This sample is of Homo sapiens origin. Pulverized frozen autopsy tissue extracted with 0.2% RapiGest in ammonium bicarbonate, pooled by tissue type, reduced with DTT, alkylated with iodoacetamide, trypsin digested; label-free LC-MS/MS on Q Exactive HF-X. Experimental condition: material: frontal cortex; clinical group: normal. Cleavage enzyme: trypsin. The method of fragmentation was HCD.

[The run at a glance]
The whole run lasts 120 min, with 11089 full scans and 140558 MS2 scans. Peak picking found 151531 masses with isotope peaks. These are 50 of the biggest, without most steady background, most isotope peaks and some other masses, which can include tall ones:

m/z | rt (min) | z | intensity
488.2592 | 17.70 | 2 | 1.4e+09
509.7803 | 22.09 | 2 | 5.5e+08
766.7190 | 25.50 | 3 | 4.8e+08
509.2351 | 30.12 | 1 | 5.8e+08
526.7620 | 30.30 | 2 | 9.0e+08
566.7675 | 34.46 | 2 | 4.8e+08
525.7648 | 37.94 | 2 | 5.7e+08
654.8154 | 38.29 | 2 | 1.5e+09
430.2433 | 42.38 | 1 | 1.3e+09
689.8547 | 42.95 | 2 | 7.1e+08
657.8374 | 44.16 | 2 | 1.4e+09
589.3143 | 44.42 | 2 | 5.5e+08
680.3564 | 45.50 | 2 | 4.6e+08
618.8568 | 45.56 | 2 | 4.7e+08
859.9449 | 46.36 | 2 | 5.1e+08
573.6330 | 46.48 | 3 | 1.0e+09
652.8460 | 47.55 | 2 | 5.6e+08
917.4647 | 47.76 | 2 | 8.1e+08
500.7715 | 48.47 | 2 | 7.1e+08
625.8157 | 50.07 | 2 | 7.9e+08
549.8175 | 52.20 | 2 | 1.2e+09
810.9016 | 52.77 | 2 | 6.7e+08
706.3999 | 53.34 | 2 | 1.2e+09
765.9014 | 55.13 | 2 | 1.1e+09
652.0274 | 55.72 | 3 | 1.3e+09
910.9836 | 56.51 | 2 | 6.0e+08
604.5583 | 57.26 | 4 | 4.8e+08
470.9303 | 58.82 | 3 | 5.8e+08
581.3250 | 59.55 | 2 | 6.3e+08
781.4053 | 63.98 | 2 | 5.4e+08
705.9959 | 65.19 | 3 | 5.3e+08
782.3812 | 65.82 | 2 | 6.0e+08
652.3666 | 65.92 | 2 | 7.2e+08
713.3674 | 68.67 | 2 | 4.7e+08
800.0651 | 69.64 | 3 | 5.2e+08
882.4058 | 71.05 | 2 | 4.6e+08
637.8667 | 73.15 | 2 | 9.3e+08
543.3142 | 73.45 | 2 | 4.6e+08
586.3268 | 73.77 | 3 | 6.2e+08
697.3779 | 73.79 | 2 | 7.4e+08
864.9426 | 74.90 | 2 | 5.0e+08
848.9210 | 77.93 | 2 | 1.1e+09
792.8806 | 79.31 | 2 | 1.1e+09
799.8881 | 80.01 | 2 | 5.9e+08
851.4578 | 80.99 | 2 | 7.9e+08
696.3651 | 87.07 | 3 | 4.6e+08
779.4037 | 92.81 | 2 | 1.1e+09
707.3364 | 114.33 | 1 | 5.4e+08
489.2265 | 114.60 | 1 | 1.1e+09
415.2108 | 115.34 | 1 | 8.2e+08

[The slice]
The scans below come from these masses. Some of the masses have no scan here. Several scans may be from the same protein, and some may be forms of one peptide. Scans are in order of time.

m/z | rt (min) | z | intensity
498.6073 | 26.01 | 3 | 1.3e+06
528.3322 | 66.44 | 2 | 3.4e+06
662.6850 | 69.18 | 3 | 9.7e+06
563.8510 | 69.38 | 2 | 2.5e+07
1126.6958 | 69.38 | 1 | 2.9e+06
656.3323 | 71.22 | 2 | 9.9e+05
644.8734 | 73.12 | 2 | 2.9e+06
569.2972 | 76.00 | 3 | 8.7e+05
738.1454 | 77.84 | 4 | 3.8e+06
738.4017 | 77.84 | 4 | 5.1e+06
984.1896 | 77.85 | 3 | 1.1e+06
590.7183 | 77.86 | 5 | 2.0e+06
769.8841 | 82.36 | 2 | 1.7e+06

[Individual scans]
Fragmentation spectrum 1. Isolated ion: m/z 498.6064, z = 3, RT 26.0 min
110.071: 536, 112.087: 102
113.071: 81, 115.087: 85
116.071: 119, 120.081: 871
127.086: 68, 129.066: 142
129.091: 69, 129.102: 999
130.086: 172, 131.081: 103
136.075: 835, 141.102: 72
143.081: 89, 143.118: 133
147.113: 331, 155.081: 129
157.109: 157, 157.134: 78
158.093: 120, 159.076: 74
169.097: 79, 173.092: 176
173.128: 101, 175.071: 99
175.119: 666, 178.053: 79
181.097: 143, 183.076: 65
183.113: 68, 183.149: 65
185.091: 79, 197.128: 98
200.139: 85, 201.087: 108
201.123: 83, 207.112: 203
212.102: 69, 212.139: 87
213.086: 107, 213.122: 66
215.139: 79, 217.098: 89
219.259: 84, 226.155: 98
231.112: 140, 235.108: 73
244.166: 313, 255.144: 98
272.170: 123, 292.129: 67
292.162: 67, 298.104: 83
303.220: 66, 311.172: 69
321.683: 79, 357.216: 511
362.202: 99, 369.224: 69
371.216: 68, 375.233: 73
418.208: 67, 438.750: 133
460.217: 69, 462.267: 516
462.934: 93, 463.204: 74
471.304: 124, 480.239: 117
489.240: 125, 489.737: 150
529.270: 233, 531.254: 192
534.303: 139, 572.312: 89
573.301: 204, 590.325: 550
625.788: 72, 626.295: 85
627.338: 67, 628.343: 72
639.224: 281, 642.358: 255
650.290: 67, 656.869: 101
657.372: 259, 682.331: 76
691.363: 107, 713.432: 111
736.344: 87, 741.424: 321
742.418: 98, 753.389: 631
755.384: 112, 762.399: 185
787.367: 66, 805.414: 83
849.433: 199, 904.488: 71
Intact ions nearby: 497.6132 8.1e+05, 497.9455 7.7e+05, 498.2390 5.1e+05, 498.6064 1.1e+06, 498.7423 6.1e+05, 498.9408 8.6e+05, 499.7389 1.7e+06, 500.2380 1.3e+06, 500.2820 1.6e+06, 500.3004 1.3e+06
Annotated peaks:
175.119: y1 +R
375.233: y3 +TV
462.267: y4 +S
590.325: y5 +Q
753.389: y6 +Y
529.270: b4
642.358: b5 +L
321.683: b5++
741.424: b6 +V
371.216: b6++
904.488: b7 +Y
157.109: y1-H2O
158.093: y1-NH3
572.312: y5-H2O
573.301: y5-NH3
713.432: a6
112.087: Imm-R-NH3
136.075: Imm-Y
Best candidate: KREDLVYQSTVR
How sure: 99%
Likely co-fragmented peptide: FSATEVTNK, 2+, precursor 498.75. Ions: y1 147.113, b2 235.108, y3 362.202, y6 691.363, y7 762.399, y8 849.433

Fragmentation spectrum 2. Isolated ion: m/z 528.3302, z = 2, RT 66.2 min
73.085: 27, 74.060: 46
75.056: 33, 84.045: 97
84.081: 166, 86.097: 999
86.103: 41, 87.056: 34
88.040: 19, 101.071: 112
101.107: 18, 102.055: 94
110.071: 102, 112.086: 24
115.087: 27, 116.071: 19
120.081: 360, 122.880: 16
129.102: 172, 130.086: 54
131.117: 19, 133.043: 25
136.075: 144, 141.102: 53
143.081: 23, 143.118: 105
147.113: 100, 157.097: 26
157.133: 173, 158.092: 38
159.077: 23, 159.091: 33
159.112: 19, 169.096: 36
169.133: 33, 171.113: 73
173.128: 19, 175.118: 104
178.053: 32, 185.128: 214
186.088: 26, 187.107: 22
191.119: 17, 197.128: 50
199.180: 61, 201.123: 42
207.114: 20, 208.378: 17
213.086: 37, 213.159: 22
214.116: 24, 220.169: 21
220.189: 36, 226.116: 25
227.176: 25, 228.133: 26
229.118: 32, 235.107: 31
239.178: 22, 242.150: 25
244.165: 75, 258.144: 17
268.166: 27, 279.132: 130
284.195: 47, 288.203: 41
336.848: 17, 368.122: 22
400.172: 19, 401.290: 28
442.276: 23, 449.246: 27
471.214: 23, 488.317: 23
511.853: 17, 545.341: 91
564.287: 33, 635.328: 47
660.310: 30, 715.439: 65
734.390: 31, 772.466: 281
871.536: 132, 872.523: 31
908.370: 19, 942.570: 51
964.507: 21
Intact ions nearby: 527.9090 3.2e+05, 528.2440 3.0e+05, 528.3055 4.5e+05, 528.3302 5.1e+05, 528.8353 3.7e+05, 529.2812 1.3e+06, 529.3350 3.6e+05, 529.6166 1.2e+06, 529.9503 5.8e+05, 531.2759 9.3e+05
Annotated peaks:
175.118: y1 +R
288.203: y2 +I
401.290: y3 +I
488.317: y4 +S
545.341: y5 +G
715.439: y7 +GL
772.466: y8 +G
871.536: y9 +V
942.570: y10 +A
185.128: b2 +LA
284.195: b3 +V
158.092: y1-NH3
157.133: a2
129.102: internal VG-CO
143.118: internal AV-CO
157.097: internal VG
171.113: internal AV
173.128: internal SI-CO
199.180: internal II-CO
201.123: internal SI
214.116: internal VGG
227.176: internal II
228.133: internal AVG
258.144: internal LGS
86.097: Imm-L/I
112.086: Imm-R-NH3
Best candidate: LAVGGLGSIIR
How sure: 99%

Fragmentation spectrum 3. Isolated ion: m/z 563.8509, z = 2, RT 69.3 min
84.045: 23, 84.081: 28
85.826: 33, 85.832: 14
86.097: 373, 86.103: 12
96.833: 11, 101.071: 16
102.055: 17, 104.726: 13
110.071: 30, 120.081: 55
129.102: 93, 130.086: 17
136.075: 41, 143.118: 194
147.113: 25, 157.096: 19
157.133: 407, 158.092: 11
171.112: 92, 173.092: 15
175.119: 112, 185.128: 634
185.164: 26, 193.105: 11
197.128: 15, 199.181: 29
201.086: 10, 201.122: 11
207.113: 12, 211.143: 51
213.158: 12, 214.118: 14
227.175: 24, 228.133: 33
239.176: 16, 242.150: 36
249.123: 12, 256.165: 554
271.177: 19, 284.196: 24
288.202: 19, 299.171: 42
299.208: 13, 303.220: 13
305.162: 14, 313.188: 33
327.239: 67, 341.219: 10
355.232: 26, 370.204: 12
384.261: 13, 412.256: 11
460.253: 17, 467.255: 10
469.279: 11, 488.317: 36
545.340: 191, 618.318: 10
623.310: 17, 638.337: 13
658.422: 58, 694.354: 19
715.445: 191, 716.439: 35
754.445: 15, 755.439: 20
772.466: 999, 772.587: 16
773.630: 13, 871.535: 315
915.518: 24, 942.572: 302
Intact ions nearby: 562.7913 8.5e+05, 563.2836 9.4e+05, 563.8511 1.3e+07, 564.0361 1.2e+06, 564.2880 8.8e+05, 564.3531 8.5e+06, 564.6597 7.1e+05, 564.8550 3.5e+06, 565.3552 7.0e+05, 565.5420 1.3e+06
Against scan 2, the neutral mass is about 71.04 Da heavier. Recurring here: that scan's y1, y2, y4, y5, y7, y8, y9 and y10. Moved by the same mass: scan 2's b2 to 256.165 (b3 here), b3 to 355.232 (b4 here).
Annotated peaks:
175.119: y1 +R
288.202: y2 +I
488.317: y4 +SI
545.340: y5 +G
658.422: y6 +L
715.445: y7 +G
772.466: y8 +G
871.535: y9 +V
942.572: y10 +A
185.128: b2 +AL
256.165: b3 +A
355.232: b4 +V
412.256: b5 +G
469.279: b6 +G
158.092: y1-NH3
271.177: y2-NH3
384.261: y3-NH3
755.439: y8-NH3
157.133: a2
327.239: a4
129.102: internal VG-CO
143.118: internal AV-CO
157.096: internal VG
171.112: internal AV
201.122: internal SI
214.118: internal VGG
228.133: internal AVG
284.196: internal LAV
86.097: Imm-L/I
Best candidate: ALAVGGLGSIIR
How sure: 99%
Likely co-fragmented peptide: IINEPTAAAIAYGLDR, 3+, precursor 563.31. Ions: b2 227.175, b3 341.219, y4 460.253, y5 623.310, y6 694.354

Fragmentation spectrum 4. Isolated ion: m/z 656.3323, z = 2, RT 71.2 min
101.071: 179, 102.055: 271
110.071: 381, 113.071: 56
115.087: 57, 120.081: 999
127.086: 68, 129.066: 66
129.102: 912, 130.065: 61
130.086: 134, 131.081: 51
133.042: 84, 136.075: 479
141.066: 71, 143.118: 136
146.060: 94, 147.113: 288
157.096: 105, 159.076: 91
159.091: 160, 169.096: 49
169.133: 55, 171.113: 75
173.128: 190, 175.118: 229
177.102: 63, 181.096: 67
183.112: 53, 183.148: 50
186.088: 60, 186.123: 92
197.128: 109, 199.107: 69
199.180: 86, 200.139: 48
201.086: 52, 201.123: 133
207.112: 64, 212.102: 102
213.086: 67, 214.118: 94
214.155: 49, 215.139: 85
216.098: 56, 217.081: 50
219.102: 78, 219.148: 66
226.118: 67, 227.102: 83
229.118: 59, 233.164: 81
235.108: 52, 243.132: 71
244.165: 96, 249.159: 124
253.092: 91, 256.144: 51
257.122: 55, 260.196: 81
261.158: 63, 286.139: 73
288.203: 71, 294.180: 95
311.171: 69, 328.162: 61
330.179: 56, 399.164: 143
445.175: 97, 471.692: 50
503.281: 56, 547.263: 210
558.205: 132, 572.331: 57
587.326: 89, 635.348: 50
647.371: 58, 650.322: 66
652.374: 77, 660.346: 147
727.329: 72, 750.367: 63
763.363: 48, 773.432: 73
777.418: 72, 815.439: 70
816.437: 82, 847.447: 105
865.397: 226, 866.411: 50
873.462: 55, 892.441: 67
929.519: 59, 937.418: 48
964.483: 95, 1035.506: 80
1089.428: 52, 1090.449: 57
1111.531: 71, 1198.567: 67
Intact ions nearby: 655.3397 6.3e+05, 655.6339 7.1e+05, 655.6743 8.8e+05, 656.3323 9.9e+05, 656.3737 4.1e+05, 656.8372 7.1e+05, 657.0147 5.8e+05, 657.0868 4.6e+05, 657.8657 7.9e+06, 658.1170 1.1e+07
Annotated peaks:
175.118: y1 +R
288.203: y2 +I
635.348: y5 +EAF
750.367: y6 +D
865.397: y7 +D
964.483: y8 +V
1111.531: y9 +F
1198.567: y10 +S
201.123: b2 +LS
547.263: y9-H2O++
183.112: b2-H2O
330.179: b3-H2O
173.128: a2
102.055: Imm-E
120.081: Imm-F
Best candidate: LSFVDDEAFIR
How sure: 98%

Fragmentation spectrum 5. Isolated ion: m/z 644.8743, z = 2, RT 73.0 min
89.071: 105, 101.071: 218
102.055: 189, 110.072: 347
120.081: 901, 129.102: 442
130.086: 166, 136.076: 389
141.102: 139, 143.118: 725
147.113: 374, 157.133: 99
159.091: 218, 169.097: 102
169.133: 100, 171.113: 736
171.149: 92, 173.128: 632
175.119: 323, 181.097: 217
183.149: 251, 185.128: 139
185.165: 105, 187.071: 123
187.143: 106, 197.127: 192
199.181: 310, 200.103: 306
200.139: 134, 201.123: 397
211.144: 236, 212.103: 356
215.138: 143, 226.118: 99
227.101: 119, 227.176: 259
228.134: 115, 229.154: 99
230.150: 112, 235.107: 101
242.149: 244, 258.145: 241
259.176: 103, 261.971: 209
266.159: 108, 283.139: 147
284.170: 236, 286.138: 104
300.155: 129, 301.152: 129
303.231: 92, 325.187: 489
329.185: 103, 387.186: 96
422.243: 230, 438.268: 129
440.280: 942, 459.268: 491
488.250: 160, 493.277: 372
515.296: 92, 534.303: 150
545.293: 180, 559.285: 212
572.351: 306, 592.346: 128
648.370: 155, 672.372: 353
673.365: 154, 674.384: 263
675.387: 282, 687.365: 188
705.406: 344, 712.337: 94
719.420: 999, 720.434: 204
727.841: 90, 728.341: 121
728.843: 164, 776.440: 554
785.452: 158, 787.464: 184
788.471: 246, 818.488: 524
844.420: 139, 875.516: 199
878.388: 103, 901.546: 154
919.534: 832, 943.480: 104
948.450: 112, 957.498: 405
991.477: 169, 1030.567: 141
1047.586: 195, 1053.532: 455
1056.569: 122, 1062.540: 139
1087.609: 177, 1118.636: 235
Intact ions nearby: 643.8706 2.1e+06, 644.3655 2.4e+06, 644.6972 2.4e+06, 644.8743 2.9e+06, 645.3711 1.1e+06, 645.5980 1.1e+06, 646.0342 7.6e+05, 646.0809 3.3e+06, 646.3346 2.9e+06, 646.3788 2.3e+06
Annotated peaks:
175.119: y1 +R
459.268: y4 +GLN
572.351: y5 +L
719.420: y6 +F
818.488: y7 +V
919.534: y8 +T
1047.586: y9 +Q
1118.636: y10 +A
171.113: b2 +GI
242.149: b3 +A
1030.567: y9-NH3
515.296: y9-H2O++
143.118: a2
283.139: internal AQT-H2O
301.152: internal AQT
101.071: Imm-Q
120.081: Imm-F
Best candidate: GIAQTVFLGLNR
How sure: 99%

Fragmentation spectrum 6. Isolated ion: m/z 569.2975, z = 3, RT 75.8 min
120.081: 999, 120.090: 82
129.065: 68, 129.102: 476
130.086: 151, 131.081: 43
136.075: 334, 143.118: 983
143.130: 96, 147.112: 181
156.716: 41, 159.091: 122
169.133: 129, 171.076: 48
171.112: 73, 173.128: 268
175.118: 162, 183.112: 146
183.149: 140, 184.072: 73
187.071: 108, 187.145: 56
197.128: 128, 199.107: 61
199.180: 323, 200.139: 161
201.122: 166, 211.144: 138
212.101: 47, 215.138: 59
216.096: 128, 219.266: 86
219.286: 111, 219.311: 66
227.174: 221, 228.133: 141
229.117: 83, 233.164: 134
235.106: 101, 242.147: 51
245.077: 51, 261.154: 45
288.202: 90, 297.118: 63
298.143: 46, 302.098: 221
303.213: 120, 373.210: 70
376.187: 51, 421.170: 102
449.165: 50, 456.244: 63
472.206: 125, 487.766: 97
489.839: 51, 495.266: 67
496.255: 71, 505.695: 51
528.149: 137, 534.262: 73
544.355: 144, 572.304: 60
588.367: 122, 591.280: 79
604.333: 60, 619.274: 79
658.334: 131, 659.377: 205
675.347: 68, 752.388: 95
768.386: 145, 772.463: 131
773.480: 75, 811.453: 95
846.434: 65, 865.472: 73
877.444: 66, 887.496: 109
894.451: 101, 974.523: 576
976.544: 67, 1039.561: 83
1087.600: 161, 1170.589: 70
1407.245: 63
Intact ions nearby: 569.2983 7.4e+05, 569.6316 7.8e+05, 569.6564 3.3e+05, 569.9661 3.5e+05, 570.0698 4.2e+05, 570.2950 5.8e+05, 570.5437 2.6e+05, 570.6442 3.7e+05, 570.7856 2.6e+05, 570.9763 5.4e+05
Annotated peaks:
147.112: y1 +K
303.213: y2 +R
544.355: y4 +QL
659.377: y5 +D
772.463: y6 +L
887.496: y7 +D
974.523: y8 +S
487.766: y8++
1087.600: y9 +I
675.347: y11++ +DF
768.386: y13++ +GE
171.112: b1 +(+57.02)-I
228.133: b2 +G
472.206: b4 +ED
619.274: b5 +F
129.102: y1-H2O
130.086: y1-NH3
143.118: a1
200.139: a2
173.128: internal IS-CO
183.112: internal IS-H2O
187.071: internal GE
201.122: internal IS
229.117: internal DL
242.147: internal QL
245.077: internal ED
302.098: internal GED
376.187: internal DFI
449.165: internal GEDF
120.081: Imm-F
Best candidate: (+57.02)-IGEDFISDLDQLRK
How sure: 90%

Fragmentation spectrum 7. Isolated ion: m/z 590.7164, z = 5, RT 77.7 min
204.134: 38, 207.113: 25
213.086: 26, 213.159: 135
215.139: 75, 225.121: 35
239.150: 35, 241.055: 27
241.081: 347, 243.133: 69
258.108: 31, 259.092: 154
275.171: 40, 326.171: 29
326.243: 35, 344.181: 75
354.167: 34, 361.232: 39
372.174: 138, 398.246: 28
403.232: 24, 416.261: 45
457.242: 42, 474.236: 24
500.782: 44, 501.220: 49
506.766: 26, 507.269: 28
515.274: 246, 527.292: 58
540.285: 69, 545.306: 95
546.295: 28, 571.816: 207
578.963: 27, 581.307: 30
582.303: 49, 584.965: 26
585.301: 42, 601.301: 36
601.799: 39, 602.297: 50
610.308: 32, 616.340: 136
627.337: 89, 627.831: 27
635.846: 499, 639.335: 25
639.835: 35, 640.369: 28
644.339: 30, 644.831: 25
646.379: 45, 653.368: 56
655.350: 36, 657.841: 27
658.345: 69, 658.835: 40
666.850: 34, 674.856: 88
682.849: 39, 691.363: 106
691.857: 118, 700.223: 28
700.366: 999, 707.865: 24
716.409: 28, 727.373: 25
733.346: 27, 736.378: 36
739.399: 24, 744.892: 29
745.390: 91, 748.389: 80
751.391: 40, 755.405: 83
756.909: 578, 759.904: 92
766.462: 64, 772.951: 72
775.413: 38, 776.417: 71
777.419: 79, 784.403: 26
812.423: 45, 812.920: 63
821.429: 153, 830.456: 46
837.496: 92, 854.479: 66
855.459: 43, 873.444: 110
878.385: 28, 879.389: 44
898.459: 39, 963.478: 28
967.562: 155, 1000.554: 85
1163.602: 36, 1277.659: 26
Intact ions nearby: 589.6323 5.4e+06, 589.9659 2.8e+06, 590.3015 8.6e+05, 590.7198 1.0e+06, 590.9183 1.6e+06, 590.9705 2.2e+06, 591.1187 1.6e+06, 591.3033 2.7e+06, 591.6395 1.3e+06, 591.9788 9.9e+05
Annotated peaks:
275.171: y2 +QK
403.232: y3 +Q
540.285: y4 +H
653.368: y5 +L
766.462: y6 +L
837.496: y7 +A
1000.554: y8 +Y
500.782: y8++
1163.602: y9 +Y
582.303: y9++
1277.659: y10 +N
639.335: y10++
674.856: y11++ +A
759.904: y13++ +GI
739.399: y19+++
898.459: y23+++
610.308: b10++
666.850: b11++ +L
744.892: b13++ +VG
751.391: y13-NH3++
239.150: b2-H2O
601.301: b10-H2O++
601.799: b10-NH3++
657.841: b11-H2O++
658.345: b11-NH3++
707.865: b12-NH3++
736.378: b13-NH3++
602.297: b10-NH3++ 13C
639.835: y10++ 13C
Best candidate: QKHPDKDLEQLVGIANYYALLHQQK
How sure: 99%

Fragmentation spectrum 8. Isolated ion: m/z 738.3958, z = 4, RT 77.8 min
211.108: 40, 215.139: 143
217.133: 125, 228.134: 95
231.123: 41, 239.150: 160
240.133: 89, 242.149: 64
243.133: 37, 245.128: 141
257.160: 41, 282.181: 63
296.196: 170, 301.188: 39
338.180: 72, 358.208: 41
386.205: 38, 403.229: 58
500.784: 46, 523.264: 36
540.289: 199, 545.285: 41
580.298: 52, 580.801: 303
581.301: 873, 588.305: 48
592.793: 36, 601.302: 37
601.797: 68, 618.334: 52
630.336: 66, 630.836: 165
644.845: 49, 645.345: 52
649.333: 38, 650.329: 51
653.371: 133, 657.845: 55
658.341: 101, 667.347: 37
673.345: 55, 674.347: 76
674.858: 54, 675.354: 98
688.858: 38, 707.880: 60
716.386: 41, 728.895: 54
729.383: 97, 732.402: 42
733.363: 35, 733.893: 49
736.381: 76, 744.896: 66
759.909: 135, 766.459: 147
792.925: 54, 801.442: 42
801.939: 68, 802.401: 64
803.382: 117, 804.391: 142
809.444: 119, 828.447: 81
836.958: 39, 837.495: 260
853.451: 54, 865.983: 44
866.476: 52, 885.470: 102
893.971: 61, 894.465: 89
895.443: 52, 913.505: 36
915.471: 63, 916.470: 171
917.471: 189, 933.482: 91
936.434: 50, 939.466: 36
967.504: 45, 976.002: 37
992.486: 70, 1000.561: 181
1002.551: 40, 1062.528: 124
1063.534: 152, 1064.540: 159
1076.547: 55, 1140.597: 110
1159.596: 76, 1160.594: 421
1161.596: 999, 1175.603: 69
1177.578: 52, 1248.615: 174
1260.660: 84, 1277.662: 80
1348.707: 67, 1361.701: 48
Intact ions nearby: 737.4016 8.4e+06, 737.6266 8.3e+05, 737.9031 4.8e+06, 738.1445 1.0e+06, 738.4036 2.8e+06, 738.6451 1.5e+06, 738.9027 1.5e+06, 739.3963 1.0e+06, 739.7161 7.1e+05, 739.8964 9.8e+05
Annotated peaks:
403.229: y3 +QQK
540.289: y4 +H
653.371: y5 +L
766.459: y6 +L
837.495: y7 +A
1000.561: y8 +Y
500.784: y8++
1277.662: y10 +NY
1348.707: y11 +A
674.858: y11++
759.909: y13++ +GI
809.444: y14++ +V
865.983: y15++ +L
257.160: b2 +QK
716.386: b12++
744.896: b13++ +G
801.442: b14++ +I
836.958: b15++ +A
893.971: b16++ +N
386.205: y3-NH3
523.264: y4-NH3
239.150: b2-H2O
240.133: b2-NH3
601.302: b10-H2O++
601.797: b10-NH3++
657.845: b11-H2O++
658.341: b11-NH3++
707.880: b12-NH3++
736.381: b13-NH3++
792.925: b14-NH3++
828.447: b15-NH3++
885.470: b16-NH3++
1140.597: b20-NH3++
733.893: precursor-NH3++++
242.149: internal GIA
675.354: y11++ 13C
801.939: b14++ 13C
Best candidate: QKHPDKDLEQLVGIANYYALLHQQK picked at isotope +1
How sure: 99%

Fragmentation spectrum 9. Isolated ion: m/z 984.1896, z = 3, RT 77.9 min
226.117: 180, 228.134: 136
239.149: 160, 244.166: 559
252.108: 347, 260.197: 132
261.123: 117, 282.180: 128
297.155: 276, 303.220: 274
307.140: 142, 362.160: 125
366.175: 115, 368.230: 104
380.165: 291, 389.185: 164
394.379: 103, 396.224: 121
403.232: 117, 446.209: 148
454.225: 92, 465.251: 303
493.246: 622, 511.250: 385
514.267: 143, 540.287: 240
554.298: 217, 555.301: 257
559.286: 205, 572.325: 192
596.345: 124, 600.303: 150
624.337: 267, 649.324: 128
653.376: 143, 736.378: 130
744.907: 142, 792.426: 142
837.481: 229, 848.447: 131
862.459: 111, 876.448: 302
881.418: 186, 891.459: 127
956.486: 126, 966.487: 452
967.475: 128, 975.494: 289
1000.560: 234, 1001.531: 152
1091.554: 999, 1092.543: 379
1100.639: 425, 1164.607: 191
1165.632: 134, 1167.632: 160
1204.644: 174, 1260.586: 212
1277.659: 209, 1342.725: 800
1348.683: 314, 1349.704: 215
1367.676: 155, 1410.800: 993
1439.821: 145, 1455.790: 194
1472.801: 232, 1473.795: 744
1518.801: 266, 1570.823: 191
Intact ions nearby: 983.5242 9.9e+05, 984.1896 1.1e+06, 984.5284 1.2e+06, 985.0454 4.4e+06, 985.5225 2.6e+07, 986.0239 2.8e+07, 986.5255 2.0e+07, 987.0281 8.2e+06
Annotated peaks:
403.232: y3 +QQK
540.287: y4 +H
653.376: y5 +L
837.481: y7 +AL
1000.560: y8 +Y
1277.659: y10 +NY
1348.683: y11 +A
1518.801: y13 +GI
1091.554: b9
744.907: b13++
975.494: b17++
1092.543: b19++ +YA
239.149: b2-H2O
736.378: b13-NH3++
792.426: b14-H2O++
966.487: b17-H2O++
511.250: internal YYAL
Best candidate: QKHPDKDLEQLVGIANYYALLHQQK picked at isotope +1
How sure: 85%

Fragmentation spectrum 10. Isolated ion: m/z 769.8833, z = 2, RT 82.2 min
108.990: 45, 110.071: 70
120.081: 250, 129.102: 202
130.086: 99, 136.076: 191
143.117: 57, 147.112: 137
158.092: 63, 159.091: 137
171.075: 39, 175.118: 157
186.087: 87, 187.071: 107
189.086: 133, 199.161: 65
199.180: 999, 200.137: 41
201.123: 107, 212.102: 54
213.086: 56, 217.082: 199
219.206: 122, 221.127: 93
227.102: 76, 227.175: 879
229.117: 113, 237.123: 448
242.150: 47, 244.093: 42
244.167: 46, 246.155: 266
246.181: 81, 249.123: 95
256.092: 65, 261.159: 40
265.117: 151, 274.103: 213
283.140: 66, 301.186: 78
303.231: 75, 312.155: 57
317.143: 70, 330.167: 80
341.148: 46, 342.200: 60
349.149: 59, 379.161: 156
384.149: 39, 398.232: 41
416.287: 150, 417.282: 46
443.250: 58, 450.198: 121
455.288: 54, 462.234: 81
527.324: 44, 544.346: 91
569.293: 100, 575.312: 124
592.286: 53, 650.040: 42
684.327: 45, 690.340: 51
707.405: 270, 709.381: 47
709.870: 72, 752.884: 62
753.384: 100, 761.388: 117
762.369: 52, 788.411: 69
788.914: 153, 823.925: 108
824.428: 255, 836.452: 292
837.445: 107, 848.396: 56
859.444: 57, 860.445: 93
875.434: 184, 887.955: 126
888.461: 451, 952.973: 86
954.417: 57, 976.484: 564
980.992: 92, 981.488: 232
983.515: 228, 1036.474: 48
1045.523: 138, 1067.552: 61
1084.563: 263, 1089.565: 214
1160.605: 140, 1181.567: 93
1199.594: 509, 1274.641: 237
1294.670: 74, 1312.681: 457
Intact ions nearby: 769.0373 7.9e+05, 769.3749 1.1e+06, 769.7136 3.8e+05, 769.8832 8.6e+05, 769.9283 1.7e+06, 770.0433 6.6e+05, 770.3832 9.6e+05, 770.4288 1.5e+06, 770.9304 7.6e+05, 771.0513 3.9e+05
Annotated peaks:
175.118: y1 +R
246.155: y2 +A
462.234: y4 +TD
575.312: y5 +L
761.388: y6 +W
875.434: y7 +N
976.484: y8 +T
1089.565: y9 +L
1160.605: y10 +A
1274.641: y11 +N
265.117: b2 +TY
379.161: b3 +N
450.198: b4 +A
158.092: y1-NH3
237.123: a2
312.155: internal LTD-H2O
330.167: internal LTD
349.149: internal YNA
136.076: Imm-Y
159.091: Imm-W
Best candidate: TYNALTNWLTDAR
How sure: 99%

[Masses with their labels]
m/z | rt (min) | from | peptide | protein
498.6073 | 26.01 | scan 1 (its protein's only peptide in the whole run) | KREDLVYQSTVR | IGSF21 (rests on one peptide)
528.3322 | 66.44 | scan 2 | LAVGGLGSIIR | ARPC5L
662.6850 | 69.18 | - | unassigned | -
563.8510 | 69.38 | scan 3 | ALAVGGLGSIIR | ARPC5L
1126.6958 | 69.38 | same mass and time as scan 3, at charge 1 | ALAVGGLGSIIR | ARPC5L
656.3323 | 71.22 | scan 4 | LSFVDDEAFIR | PYGM
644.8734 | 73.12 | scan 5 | GIAQTVFLGLNR | GSS
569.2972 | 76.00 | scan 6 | (+57.02)-IGEDFISDLDQLRK | PYGM
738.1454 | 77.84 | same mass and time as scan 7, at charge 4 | QKHPDKDLEQLVGIANYYALLHQQK | SLC8A2
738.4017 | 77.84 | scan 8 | QKHPDKDLEQLVGIANYYALLHQQK picked at isotope +1 | SLC8A2
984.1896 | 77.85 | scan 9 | QKHPDKDLEQLVGIANYYALLHQQK picked at isotope +1 | SLC8A2
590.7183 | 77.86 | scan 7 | QKHPDKDLEQLVGIANYYALLHQQK | SLC8A2
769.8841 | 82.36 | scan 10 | TYNALTNWLTDAR | RAB4A

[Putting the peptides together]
- Scans 2 and 3: 2 peptides of Actin-related protein 2/3 complex subunit 5-like protein (ARPC5L, Q9BPX5). These scans cover residues 134-145 of its 153 residues.
- Scans 4 and 6: 2 peptides of Glycogen phosphorylase, muscle form (PYGM, P11217). These scans cover residues 508-521 and 523-533 of its 842 residues.